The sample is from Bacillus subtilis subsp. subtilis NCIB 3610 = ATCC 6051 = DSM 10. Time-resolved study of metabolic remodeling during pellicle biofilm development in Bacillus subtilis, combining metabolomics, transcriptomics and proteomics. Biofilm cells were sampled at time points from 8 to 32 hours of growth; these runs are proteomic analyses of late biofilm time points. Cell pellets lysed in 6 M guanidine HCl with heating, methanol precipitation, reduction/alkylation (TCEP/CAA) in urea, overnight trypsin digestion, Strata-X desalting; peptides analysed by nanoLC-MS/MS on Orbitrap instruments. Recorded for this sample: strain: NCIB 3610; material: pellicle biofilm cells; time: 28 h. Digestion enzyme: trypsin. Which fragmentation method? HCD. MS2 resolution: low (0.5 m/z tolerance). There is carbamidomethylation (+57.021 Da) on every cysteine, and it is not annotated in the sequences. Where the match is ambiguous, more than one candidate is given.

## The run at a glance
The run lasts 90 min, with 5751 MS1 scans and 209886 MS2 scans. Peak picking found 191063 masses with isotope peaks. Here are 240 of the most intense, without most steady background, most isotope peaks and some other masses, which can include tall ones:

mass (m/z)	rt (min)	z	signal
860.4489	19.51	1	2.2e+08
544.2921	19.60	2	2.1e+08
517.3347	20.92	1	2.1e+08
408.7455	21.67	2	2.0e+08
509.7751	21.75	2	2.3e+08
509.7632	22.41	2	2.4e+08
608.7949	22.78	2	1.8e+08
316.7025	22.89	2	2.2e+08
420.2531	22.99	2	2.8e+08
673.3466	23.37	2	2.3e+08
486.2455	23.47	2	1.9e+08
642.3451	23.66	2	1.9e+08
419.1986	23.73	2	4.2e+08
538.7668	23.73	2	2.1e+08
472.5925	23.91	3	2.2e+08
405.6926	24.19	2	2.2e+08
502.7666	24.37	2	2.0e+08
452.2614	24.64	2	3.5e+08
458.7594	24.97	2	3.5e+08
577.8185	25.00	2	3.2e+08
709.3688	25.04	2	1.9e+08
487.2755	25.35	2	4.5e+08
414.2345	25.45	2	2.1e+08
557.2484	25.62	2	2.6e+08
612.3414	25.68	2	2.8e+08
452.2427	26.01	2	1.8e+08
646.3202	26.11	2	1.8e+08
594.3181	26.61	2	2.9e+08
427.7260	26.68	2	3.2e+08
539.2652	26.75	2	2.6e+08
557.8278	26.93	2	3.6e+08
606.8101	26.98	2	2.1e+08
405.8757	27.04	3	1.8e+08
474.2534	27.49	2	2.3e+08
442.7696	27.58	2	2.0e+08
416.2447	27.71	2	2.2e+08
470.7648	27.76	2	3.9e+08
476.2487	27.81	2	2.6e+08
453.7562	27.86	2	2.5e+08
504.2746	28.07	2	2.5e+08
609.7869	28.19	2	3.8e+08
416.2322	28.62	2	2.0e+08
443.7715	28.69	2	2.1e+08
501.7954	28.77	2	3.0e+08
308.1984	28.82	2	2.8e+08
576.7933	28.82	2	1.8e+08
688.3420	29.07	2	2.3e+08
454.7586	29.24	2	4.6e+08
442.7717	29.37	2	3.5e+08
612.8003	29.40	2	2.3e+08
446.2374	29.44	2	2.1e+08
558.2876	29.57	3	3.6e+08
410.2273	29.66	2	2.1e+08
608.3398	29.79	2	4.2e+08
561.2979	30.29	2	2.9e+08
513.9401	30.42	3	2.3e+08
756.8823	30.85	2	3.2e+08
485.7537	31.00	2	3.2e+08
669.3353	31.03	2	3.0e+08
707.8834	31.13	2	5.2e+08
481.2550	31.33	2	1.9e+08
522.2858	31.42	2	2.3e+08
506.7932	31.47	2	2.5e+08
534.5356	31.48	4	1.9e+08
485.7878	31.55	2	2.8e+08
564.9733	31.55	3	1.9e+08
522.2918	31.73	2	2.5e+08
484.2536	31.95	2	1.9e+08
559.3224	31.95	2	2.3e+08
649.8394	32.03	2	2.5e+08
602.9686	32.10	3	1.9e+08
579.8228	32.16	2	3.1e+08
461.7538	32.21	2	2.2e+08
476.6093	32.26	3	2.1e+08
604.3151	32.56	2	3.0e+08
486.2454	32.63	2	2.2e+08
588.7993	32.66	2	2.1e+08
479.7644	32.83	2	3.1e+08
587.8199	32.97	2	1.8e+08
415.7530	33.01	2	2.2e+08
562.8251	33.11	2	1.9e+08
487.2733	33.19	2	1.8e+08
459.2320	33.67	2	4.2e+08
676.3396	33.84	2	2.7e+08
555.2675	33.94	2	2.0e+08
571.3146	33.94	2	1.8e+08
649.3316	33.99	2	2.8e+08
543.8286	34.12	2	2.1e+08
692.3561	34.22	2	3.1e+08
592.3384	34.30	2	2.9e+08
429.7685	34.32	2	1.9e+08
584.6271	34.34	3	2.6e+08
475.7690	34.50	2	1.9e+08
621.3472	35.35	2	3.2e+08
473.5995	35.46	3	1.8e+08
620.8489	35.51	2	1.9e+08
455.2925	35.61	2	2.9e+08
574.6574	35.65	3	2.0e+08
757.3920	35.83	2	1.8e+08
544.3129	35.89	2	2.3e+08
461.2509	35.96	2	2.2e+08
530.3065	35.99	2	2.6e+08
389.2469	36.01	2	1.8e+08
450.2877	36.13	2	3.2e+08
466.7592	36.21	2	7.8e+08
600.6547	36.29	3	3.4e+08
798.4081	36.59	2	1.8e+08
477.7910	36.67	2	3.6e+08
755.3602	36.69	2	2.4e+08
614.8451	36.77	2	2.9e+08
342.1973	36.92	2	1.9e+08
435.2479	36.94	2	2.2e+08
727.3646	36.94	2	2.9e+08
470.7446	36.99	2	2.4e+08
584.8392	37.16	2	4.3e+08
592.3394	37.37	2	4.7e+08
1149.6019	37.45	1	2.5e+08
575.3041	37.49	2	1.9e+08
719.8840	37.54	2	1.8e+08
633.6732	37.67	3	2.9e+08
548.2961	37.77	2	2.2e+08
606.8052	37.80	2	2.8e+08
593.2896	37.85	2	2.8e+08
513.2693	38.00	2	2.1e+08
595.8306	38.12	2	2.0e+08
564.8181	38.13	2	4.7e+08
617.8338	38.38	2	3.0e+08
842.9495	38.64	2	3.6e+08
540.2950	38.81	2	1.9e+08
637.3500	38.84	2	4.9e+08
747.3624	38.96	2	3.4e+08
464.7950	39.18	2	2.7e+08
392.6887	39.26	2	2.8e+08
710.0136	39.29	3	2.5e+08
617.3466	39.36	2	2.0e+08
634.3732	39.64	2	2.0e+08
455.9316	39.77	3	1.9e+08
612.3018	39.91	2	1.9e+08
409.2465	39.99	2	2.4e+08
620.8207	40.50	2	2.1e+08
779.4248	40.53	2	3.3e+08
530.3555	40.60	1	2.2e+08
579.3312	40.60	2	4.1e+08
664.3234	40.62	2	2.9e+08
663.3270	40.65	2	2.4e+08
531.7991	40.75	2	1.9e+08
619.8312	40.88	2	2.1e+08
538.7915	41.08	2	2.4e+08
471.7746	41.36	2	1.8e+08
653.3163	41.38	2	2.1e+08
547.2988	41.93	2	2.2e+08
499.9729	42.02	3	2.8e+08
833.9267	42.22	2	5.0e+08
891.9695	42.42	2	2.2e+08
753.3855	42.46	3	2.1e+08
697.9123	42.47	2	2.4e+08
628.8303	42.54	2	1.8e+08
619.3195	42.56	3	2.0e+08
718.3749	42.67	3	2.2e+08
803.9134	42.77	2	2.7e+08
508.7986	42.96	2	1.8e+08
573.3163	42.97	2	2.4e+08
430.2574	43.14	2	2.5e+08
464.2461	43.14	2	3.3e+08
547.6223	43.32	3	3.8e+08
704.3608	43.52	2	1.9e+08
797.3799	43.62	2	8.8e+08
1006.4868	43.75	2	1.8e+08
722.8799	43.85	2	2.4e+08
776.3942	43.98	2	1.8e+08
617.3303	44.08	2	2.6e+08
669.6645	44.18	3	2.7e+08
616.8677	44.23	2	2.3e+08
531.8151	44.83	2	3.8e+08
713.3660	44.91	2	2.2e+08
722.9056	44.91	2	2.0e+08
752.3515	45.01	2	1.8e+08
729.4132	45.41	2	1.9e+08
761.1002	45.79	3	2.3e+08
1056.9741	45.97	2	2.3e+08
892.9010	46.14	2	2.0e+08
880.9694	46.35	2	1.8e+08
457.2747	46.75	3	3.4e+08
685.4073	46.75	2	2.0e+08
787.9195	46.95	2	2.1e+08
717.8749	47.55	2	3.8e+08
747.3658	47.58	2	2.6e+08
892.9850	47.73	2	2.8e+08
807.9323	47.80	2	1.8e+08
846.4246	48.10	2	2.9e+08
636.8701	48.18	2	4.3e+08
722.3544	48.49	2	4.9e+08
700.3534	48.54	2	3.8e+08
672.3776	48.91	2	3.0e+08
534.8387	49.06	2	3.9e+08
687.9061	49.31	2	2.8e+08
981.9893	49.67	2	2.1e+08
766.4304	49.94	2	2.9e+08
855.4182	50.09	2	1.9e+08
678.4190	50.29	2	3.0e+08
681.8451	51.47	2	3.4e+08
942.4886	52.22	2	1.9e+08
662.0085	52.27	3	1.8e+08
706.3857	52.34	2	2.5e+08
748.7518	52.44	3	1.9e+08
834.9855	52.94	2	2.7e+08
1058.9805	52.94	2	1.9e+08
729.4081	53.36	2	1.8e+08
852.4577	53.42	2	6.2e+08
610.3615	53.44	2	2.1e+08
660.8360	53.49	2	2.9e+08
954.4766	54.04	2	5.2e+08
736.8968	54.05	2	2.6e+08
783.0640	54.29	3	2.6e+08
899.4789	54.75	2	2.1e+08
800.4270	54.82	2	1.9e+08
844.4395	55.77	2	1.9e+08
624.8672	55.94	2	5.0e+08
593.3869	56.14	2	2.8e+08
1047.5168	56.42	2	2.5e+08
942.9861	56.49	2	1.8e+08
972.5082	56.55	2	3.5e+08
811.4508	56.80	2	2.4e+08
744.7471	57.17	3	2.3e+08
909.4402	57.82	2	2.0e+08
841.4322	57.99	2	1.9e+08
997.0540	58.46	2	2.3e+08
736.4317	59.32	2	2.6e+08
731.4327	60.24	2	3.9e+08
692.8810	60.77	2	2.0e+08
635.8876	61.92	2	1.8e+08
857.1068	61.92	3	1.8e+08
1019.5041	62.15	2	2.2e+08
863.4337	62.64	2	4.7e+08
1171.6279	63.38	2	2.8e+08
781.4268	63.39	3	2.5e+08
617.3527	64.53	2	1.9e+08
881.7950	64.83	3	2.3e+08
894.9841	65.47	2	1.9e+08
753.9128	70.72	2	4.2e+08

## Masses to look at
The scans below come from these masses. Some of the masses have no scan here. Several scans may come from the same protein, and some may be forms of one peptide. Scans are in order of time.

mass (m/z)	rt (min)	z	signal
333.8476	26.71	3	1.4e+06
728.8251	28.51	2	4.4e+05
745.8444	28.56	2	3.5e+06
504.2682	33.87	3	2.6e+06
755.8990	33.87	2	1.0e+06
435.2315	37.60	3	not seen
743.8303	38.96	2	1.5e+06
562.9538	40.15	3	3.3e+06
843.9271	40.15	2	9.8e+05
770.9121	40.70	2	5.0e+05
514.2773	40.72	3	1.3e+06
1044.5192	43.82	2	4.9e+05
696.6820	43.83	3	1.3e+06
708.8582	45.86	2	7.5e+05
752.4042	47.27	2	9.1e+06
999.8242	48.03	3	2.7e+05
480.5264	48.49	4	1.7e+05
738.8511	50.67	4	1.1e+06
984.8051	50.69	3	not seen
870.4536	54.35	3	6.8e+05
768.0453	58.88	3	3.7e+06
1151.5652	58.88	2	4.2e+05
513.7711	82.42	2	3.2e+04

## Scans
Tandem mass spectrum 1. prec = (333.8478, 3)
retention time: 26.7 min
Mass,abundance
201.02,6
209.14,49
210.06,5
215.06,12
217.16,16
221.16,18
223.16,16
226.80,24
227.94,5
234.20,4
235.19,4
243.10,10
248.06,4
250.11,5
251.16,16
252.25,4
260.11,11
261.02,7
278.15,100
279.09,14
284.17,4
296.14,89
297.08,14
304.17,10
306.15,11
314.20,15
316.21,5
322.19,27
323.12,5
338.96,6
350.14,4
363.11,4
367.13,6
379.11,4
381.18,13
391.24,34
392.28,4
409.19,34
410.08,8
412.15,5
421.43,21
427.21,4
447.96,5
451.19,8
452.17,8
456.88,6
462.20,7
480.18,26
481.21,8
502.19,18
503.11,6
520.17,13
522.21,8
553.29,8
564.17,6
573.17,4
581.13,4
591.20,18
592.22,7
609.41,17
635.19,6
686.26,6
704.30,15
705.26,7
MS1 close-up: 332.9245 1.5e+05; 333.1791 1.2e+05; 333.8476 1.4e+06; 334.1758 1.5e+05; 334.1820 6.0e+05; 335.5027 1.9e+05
Possible identities:
  SAHIAELMK | 99%
From: Probable ribosomal RNA small subunit methyltransferase B (rsmB, P94464)
Identified fragments:
y2: 278.15
b3 or y5^2+: 296.14
b4: 409.19
y3: 391.24
b5: 480.18
y7^2+: 421.43
y5: 591.20
b6: 609.41
y6: 704.30
y4: 520.17
y2-H2O: 260.11
b5 M+1: 481.21
b4 M+1: 410.08
y6 M+1: 705.26
y5 M+1: 592.22
y8^2+: 456.88
y3 M+1: 392.28
b8^2+: 427.21

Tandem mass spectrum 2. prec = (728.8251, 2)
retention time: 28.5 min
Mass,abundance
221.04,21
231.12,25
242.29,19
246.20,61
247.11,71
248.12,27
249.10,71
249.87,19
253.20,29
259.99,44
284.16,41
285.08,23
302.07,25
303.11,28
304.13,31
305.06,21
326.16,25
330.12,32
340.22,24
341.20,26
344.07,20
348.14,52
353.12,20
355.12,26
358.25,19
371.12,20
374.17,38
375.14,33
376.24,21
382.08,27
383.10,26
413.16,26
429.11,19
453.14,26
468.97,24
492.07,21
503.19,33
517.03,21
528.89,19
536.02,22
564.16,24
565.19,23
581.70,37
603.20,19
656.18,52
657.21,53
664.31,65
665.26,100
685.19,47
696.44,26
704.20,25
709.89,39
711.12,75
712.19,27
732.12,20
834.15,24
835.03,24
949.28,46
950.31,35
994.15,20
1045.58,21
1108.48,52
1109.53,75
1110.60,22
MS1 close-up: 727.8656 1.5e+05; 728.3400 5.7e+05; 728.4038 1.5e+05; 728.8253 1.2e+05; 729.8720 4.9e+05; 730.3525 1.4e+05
Possible identities: no reliable match

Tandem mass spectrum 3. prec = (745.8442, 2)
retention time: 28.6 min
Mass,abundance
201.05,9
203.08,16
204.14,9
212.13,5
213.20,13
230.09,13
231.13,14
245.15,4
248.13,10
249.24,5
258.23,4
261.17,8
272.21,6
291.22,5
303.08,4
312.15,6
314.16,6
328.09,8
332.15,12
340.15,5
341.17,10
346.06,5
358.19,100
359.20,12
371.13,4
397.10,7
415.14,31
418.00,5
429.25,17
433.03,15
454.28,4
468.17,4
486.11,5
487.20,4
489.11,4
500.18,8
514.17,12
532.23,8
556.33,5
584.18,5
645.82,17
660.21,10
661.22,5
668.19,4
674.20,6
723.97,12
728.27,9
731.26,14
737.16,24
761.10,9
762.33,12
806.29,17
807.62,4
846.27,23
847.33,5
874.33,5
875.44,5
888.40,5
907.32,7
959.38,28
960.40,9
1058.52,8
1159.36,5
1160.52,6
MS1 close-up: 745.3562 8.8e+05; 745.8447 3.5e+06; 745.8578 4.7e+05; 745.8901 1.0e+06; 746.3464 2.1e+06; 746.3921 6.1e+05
Possible identities:
  SDETVLDACAAPGGK | 99%
From: Probable ribosomal RNA small subunit methyltransferase B (rsmB, P94464)
Identified fragments:
y4: 358.19
b4-H2O: 415.14
y10: 959.38
y9: 846.27
y5: 429.25
b2: 203.08
b4: 433.03
y8: 731.26
y4 M+1: 359.20
b5-H2O: 514.17
b3: 332.15
y7: 660.21
y4-NH3: 341.17
y10 M+1: 960.40
b5: 532.23
y6: 500.18
y11: 1058.52
y3: 261.17
b3-H2O: 314.16
y4-H2O: 340.15
y9 M+1: 847.33
y7 M+1: 661.22

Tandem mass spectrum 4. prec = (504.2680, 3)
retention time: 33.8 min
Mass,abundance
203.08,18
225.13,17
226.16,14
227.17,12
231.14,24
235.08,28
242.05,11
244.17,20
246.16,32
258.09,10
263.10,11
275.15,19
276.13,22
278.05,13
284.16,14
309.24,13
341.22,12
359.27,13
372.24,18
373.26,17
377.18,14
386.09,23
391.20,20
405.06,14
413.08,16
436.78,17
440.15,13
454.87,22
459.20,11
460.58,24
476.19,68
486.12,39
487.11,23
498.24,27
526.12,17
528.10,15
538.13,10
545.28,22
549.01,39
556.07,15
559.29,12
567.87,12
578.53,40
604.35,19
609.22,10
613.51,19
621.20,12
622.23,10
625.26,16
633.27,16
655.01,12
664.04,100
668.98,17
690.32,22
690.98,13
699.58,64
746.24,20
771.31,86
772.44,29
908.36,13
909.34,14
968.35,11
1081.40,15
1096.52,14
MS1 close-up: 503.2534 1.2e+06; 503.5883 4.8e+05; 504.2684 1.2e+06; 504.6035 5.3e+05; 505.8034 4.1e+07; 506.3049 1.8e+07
Possible identities:
  LATETSHPEWLVK | 99%
From: Probable ribosomal RNA small subunit methyltransferase B (rsmB, P94464)
Identified fragments:
y11^2+: 664.04
y6: 771.31
y12^2+: 699.58
y9^2+: 549.01
y2: 246.16
y6 M+1: 772.44
y6^2+: 386.09
y4: 545.28
y7^2+: 454.87
y10^2+: 613.51
b11^2+: 633.27
y9: 1096.52
y3: 359.27
y7: 908.36
b10-H2O^2+: 567.87
y3-H2O: 341.22
a3: 258.09

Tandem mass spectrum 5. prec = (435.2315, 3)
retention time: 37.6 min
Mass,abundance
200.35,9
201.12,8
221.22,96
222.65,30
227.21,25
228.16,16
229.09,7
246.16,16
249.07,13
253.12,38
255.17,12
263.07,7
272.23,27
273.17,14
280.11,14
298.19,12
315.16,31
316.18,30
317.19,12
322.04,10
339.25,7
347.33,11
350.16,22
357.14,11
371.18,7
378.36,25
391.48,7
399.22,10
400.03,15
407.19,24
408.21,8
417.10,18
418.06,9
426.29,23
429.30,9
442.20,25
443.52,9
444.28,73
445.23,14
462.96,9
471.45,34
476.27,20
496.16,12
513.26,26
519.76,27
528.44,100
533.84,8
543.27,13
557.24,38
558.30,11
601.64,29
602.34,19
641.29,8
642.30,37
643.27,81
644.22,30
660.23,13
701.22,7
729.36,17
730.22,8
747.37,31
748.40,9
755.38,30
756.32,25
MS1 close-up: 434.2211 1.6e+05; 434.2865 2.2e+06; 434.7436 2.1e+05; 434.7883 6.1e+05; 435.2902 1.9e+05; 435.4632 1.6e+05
Possible identities: unknown

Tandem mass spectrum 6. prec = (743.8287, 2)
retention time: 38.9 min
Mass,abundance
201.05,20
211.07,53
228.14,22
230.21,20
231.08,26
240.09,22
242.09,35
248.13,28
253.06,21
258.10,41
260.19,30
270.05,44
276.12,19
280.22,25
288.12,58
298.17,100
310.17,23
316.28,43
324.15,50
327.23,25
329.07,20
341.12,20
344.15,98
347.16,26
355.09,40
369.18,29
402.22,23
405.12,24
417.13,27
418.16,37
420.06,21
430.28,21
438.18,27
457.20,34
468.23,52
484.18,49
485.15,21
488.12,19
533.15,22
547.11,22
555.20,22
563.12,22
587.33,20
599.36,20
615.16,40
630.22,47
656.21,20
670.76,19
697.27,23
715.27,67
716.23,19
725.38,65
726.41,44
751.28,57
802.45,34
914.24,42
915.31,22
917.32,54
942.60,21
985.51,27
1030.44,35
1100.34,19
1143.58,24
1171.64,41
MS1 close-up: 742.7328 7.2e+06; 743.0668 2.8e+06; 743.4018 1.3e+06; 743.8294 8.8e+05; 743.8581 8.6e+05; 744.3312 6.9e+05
Possible identities:
  EWADAYGFEAAEK | 99%
From: Probable ribosomal RNA small subunit methyltransferase B (rsmB, P94464)
Identified fragments:
b2-H2O: 298.17
a2: 288.12
y7: 751.28
b2: 316.28
y8: 914.24
y11: 1171.64
y4: 418.16
b3-H2O: 369.18
y9: 985.51
y3: 347.16
b5-H2O: 555.20
y5: 547.11
y8 M+1: 915.31
y3-H2O: 329.07
y2: 276.12
y10: 1100.34

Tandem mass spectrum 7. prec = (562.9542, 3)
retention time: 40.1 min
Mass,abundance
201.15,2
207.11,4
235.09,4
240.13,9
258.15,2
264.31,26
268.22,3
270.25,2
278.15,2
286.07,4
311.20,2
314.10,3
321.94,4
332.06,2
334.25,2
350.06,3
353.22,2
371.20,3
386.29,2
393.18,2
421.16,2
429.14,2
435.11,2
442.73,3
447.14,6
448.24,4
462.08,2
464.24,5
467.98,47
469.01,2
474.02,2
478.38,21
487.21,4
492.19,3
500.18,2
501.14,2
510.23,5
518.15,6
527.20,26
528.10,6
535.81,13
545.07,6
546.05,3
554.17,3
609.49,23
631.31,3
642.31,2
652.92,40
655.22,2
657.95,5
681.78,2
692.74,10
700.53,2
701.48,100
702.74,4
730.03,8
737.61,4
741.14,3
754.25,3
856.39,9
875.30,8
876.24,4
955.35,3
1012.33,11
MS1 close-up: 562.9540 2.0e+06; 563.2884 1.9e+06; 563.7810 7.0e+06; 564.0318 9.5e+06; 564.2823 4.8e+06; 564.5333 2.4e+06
Possible identities:
  EGVPSFDAIEDPVRR | 99%
From: Probable ribosomal RNA small subunit methyltransferase B (rsmB, P94464)
Identified fragments:
y12^2+: 701.48
y12^3+: 467.98
y11^2+: 652.92
y4^2+: 264.31
y4: 527.20
y10^2+: 609.49
y8^2+: 478.38
y9^2+: 535.81
y12-H2O^2+ or y12-NH3^2+: 692.74
y4 M+1: 528.10
b3: 286.07
y7^2+: 442.73
b3-H2O: 268.22
a3: 258.15
y5: 642.31

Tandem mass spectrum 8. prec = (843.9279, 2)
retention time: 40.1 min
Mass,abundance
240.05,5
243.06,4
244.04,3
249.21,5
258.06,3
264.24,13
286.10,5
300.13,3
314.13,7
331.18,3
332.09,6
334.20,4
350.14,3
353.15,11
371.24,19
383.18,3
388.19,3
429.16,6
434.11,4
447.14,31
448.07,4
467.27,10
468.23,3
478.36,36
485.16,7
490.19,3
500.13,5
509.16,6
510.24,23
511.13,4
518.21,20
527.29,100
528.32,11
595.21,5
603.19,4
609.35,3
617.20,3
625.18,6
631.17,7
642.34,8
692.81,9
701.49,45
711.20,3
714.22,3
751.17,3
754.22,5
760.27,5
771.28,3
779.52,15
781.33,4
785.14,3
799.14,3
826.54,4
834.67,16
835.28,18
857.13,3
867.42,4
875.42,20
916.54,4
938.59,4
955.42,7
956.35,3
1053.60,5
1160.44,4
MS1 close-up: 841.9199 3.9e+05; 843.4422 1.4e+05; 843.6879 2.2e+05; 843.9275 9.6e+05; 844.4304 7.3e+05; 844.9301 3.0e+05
The same neutral mass as scan 7, in a different charge state and at about the same time. The peaks in common include that scan's b3, y4, y5, y8^2+ and y12^2+.
Possible identities:
  EGVPSFDAIEDPVRR | 99%
From: Probable ribosomal RNA small subunit methyltransferase B (rsmB, P94464)
Identified fragments:
y4: 527.29
y12^2+: 701.49
y8^2+: 478.36
y4-NH3: 510.24
prec-H2O^2+: 834.67
y14^2+: 779.52
y4 M+1: 528.32
y5: 642.34
y8: 955.42
y2-NH3: 314.13
b3: 286.10
y7-NH3: 867.42
b9: 916.54
y4-NH3 M+1: 511.13
b11: 1160.44
y6: 771.28
y2: 331.18
y8 M+1: 956.35
a3: 258.06
b4: 383.18
b6: 617.20
b7-H2O: 714.22

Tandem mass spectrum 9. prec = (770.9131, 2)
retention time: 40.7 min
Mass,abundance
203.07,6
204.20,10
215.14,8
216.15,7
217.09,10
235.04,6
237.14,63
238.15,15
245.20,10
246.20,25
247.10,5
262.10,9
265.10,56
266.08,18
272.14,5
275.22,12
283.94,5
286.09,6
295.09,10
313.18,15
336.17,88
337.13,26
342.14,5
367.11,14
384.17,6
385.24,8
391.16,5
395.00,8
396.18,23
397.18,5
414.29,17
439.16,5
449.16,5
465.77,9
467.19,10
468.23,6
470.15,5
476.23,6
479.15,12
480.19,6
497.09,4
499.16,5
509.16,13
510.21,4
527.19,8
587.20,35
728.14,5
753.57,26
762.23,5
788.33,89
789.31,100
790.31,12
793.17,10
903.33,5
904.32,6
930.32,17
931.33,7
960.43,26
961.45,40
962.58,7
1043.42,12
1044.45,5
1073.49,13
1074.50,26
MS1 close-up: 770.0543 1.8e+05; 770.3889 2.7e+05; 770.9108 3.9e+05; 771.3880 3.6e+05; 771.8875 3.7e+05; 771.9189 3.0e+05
Possible identities:
  LGLTIIHAETMDAR | 90%
From: Probable ribosomal RNA small subunit methyltransferase B (rsmB, P94464)
Identified fragments:
y2: 246.20
y8: 930.32
b4-H2O: 367.11
y9: 1043.42
y7: 793.17
b4: 385.24
y8 M+1: 931.33
a5: 470.15
y9 M+1: 1044.45

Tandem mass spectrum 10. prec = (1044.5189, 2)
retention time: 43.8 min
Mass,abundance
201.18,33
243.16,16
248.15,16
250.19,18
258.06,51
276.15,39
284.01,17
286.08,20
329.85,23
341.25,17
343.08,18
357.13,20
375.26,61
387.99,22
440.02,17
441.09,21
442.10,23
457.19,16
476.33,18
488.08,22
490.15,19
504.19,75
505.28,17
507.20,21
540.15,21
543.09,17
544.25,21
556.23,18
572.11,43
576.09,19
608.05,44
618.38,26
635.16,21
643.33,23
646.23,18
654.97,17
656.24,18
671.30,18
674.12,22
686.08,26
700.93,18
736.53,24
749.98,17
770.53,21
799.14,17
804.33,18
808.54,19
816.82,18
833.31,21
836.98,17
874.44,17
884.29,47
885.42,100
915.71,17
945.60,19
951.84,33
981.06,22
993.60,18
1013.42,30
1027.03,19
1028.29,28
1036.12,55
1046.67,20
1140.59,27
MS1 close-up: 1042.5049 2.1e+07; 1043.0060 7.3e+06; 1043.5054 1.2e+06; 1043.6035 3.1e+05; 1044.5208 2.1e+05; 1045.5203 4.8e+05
Possible identities:
  ADRAELLDQMAAEGIEVEK | 99%
From: Probable ribosomal RNA small subunit methyltransferase B (rsmB, P94464)
Identified fragments:
y4: 504.19
y3: 375.26
b8: 884.29
b11^2+: 608.05
b10^2+: 572.11
y2: 276.15
y17^2+: 951.84
y6: 674.12
y3-H2O: 357.13
y9: 945.60
b3: 343.08
b6: 656.24
y8: 874.44
y4 M+1: 505.28
b5: 543.09

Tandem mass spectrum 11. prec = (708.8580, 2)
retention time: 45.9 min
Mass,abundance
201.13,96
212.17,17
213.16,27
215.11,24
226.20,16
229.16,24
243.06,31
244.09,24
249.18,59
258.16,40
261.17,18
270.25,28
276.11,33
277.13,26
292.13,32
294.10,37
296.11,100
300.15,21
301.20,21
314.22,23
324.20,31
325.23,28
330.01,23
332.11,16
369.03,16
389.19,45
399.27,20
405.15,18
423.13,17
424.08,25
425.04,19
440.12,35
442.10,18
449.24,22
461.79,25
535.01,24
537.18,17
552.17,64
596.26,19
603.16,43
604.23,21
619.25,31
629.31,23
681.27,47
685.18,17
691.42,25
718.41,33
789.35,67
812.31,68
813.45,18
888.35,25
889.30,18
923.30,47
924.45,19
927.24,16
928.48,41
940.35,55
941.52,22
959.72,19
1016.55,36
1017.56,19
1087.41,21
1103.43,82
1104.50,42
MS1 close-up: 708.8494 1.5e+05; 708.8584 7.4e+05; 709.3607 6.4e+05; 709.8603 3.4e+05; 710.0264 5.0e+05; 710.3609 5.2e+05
Possible identities:
  LSLYQMEYLEK | 99%
From: Probable ribosomal RNA small subunit methyltransferase B (rsmB, P94464)
Identified fragments:
b3-H2O: 296.11
b2: 201.13
y8: 1103.43
y6: 812.31
y4 or y8^2+: 552.17
y7: 940.35
y5: 681.27
y3: 389.19
y8 M+1: 1104.50
y2: 276.11
b3: 314.22
y7 M+1: 941.52
a4: 449.24
y6 M+1: 813.45

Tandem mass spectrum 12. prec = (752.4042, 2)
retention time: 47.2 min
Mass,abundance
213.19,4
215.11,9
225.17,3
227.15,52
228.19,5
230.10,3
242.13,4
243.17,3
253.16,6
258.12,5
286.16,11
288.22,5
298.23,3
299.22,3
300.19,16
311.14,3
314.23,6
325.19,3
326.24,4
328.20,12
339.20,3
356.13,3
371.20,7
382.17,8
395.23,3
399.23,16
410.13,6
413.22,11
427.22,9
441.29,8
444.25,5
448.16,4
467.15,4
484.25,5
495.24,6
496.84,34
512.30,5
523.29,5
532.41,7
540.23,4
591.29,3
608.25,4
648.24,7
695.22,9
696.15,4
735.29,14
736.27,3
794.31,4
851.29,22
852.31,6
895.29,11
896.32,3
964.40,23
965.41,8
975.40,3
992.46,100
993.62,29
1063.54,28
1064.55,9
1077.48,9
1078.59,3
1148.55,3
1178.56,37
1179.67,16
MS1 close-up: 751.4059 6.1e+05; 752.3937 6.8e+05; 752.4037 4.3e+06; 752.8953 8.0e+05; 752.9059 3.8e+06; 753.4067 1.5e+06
Possible identities:
  ILVDAPCSGFGVIR | 99%
From: Probable ribosomal RNA small subunit methyltransferase B (rsmB, P94464)
Identified fragments:
y9: 992.46
b2: 227.15
y11: 1178.56
y9^2+: 496.84
y9 M+1: 993.62
y10: 1063.54
y11 M+1: 1179.67
y7: 735.29
a4: 413.22
y8 or b9-H2O: 895.29
y10 M+1: 1064.55
y4-NH3: 427.22
b4: 441.29
y6: 648.24
y10^2+: 532.41
b5: 512.30
a5: 484.25
y4: 444.25
y2: 288.22
b3: 326.24
y8^2+: 448.16
y7 M+1: 736.27
y9-NH3: 975.40
a3: 298.23

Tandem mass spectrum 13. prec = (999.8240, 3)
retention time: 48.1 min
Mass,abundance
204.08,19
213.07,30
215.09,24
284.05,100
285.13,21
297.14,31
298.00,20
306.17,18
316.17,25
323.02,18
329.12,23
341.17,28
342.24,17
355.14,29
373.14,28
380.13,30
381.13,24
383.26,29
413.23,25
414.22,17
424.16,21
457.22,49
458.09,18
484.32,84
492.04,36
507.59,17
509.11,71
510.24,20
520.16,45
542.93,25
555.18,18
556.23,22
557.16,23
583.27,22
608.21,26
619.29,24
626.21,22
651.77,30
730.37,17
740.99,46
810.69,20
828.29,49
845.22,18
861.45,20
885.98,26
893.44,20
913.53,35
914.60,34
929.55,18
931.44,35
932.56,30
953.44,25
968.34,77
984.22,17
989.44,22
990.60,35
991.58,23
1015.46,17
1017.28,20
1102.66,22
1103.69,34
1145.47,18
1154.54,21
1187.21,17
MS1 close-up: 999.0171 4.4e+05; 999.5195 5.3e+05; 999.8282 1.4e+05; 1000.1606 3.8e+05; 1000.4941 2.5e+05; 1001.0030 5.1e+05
Possible identities: no reliable match

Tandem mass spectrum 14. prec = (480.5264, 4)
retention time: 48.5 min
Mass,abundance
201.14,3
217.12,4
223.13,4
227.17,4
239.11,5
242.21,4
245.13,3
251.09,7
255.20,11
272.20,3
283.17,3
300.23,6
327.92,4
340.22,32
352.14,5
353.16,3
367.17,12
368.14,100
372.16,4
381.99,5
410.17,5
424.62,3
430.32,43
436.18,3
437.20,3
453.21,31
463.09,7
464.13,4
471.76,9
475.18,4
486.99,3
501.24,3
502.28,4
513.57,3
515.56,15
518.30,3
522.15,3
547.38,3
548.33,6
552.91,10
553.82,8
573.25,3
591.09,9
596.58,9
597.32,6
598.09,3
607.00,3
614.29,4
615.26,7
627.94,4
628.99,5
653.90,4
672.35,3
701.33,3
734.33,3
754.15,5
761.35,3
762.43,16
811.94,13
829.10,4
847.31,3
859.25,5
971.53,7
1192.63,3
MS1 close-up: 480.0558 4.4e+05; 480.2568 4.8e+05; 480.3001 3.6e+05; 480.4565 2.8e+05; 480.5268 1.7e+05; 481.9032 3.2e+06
Possible identities:
  IALDYMLKPFINKPQK | 90%
From: Probable ribosomal RNA small subunit methyltransferase B (rsmB, P94464)
Identified fragments:
y13^2+: 811.94
y9^3+: 367.17
y8: 971.53
y12^2+: 754.15
y5: 614.29
y3: 372.16
y11^2+: 672.35
b10: 1192.63
y10^2+: 607.00

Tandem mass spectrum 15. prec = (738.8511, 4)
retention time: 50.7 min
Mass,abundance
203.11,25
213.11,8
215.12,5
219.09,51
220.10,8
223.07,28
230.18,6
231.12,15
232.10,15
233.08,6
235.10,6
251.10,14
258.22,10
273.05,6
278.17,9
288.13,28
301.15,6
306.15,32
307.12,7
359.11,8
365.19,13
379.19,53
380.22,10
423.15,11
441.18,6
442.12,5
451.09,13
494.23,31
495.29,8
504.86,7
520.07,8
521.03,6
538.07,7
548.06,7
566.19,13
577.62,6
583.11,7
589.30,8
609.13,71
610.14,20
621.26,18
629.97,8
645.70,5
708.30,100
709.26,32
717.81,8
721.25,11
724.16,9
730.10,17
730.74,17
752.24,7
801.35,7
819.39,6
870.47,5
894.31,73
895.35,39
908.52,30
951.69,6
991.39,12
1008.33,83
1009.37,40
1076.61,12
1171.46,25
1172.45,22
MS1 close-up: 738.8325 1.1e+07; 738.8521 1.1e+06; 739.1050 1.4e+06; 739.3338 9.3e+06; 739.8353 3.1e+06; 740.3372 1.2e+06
Possible identities:
  TENDEVIHAFIQEHPDFEPDLSLEK | 90%
From: Probable ribosomal RNA small subunit methyltransferase B (rsmB, P94464)
Identified fragments:
y17^2+: 1008.33
y23^3+: 908.52
a2: 203.11
b2: 231.12
b9-H2O: 991.39
b18^2+ or y18^2+: 1076.61
y2-H2O: 258.22
b2-H2O: 213.11

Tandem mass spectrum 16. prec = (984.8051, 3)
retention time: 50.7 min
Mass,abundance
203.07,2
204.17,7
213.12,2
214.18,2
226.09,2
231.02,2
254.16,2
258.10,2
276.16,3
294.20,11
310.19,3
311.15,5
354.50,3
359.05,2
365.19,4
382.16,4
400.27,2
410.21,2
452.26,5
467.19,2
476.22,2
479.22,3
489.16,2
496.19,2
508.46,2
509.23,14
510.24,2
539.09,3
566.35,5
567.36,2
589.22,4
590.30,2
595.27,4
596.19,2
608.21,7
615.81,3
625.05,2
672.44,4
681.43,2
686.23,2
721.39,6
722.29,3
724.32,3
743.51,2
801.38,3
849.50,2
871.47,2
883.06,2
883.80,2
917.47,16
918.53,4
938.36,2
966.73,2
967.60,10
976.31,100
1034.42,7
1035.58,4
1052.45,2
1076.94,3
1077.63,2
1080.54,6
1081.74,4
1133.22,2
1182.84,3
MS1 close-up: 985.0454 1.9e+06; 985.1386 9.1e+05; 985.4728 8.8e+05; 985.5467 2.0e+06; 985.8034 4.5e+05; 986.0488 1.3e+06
Possible identities:
  TENDEVIHAFIQEHPDFEPDLSLEK | 90%
From: Probable ribosomal RNA small subunit methyltransferase B (rsmB, P94464)
Identified fragments:
b5: 589.22
y2: 276.16
b2-H2O: 213.12
y9: 1077.63
b2: 231.02
y19^2+: 1133.22
y2-H2O: 258.10
b5 M+1: 590.30

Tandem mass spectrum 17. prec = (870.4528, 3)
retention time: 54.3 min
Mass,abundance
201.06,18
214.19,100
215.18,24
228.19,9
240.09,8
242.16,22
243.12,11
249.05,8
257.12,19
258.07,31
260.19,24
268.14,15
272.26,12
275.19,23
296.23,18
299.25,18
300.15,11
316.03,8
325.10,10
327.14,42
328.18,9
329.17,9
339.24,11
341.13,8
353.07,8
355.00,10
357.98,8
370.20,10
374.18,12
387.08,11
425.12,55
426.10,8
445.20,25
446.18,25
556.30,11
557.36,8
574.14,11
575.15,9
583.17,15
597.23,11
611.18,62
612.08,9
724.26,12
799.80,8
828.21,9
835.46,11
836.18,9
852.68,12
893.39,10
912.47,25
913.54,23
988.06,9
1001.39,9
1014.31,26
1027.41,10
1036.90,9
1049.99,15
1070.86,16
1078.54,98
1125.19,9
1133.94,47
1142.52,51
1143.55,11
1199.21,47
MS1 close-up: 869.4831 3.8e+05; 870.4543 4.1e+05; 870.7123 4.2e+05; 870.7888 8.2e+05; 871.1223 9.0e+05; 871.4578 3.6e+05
Possible identities:
  NVIQGALEDAGSALKDDPLQEAVQK | 99%
From: Small, acid-soluble spore protein J (sspJ, Q7WY58)
Identified fragments:
b2: 214.19
y21^2+: 1078.54
y10: 1142.52
b3: 327.14
y2-NH3: 258.07
y19^2+: 1014.31
y4: 445.20
y8: 912.47
y2: 275.19
y2-H2O: 257.12
a3: 299.25
b6: 583.17
y20^2+: 1049.99
y3: 374.18
y16^2+: 835.46
y5-H2O: 556.30
y5: 574.14
y10 M+1: 1143.55
y17^2+: 893.39
y9: 1027.41

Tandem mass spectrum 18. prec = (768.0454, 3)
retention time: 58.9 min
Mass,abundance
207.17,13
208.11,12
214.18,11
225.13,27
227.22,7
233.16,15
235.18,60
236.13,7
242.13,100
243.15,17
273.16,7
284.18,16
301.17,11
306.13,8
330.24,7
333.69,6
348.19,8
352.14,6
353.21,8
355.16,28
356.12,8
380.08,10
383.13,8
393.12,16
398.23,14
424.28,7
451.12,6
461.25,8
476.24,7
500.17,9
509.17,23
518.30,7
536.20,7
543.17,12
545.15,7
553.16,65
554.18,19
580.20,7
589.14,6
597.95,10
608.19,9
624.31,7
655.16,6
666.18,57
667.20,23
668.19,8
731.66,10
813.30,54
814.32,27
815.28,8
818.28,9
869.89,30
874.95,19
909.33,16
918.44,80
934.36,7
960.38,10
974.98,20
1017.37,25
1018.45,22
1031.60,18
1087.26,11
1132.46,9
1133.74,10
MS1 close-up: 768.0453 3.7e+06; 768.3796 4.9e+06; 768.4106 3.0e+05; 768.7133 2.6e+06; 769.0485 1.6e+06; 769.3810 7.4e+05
Possible identities:
  LQILPHYFGTDGFFICSMR | 99%
From: Probable ribosomal RNA small subunit methyltransferase B (rsmB, P94464)
Identified fragments:
b2: 242.13
y4: 553.16
y5: 666.18
y6: 813.30
b3: 355.16
b2-NH3: 225.13
y6 M+1: 814.32
y8: 1017.37
y5 M+1: 667.20
y8^2+: 509.17
y4 M+1: 554.18
y3: 393.12
a2: 214.18
y7: 960.38
y10-H2O^2+: 608.19
y9: 1132.46
y2: 306.13
b3 M+1: 356.12
y4-NH3: 536.20
y14^3+: 580.20
y5^2+: 333.69

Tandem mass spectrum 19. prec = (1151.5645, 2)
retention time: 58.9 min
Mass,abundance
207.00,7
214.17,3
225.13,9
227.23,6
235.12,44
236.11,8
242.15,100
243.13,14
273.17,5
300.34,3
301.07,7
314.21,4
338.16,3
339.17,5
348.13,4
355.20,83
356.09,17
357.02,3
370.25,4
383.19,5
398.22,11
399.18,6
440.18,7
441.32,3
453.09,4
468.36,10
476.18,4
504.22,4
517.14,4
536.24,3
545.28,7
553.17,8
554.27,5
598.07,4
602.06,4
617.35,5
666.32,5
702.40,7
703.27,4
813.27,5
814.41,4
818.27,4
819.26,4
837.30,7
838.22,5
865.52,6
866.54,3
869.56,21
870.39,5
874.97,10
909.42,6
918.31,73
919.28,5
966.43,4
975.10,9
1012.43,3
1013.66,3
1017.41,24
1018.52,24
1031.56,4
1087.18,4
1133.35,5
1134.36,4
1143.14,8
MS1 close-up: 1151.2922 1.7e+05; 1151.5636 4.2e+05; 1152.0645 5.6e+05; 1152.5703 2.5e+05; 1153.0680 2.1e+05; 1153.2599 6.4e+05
The same neutral mass as scan 18, at another charge and at about the same time. Recurring here: that scan's b2, b3, y4, y5, y6 and y8.
Possible identities:
  LQILPHYFGTDGFFICSMR | 99%
From: Probable ribosomal RNA small subunit methyltransferase B (rsmB, P94464)
Identified fragments:
b2: 242.15
b3: 355.20
y15^2+: 918.31
y8: 1017.41
y14^2+: 869.56
b3 M+1: 356.09
b4: 468.36
b2-NH3: 225.13
y4: 553.17
b6: 702.40
b7: 865.52
y5: 666.32
y6: 813.27
b6 M+1: 703.27
b7 M+1: 866.54
y4-NH3: 536.24
a2: 214.17
b3-NH3: 338.16

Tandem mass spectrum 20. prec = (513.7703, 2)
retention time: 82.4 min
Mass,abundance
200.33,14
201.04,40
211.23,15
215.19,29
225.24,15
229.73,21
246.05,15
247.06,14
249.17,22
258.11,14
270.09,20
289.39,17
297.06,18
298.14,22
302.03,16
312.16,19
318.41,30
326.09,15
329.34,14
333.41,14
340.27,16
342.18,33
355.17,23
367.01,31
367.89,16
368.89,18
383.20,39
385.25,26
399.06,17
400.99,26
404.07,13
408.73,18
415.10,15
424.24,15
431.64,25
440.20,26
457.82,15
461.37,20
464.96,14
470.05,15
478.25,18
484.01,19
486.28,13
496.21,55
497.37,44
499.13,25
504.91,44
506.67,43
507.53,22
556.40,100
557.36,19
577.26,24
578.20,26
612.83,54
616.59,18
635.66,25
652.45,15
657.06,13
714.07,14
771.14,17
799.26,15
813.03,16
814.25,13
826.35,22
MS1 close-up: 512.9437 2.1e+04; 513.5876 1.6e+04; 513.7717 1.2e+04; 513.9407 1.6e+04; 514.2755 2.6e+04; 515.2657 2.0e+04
Possible identities: unassigned

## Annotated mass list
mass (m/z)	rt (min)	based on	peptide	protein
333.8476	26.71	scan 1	SAHIAELMK	rsmB
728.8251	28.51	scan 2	unknown	-
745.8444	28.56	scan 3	SDETVLDACAAPGGK	rsmB
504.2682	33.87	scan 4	LATETSHPEWLVK	rsmB
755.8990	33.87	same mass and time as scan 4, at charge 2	LATETSHPEWLVK	rsmB
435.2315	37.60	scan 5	unknown	-
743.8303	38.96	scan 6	EWADAYGFEAAEK	rsmB
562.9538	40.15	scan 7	EGVPSFDAIEDPVRR	rsmB
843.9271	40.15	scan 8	EGVPSFDAIEDPVRR	rsmB
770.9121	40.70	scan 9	LGLTIIHAETMDAR	rsmB
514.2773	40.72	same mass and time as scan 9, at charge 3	LGLTIIHAETMDAR	rsmB
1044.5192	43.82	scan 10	ADRAELLDQMAAEGIEVEK	rsmB
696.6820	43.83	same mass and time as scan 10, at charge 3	ADRAELLDQMAAEGIEVEK	rsmB
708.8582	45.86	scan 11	LSLYQMEYLEK	rsmB
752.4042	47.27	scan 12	ILVDAPCSGFGVIR	rsmB
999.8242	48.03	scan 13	unknown	-
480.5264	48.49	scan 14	IALDYMLKPFINKPQK	rsmB
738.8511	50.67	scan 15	TENDEVIHAFIQEHPDFEPDLSLEK	rsmB
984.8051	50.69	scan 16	TENDEVIHAFIQEHPDFEPDLSLEK	rsmB
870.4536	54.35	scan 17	NVIQGALEDAGSALKDDPLQEAVQK	sspJ
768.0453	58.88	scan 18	LQILPHYFGTDGFFICSMR	rsmB
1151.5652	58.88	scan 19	LQILPHYFGTDGFFICSMR	rsmB
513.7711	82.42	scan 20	unknown	-

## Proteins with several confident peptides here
- Scans 1, 3, 4, 6, 7, 8, 9, 10, 11, 12, 14, 15, 16, 18 and 19: 12 peptides of Probable ribosomal RNA small subunit methyltransferase B (rsmB, P94464). These scans cover residues 57-72, 83-93, 129-169, 189-207, 251-274, 299-312, 326-339, 387-411 and 426-444 of its 447 residues.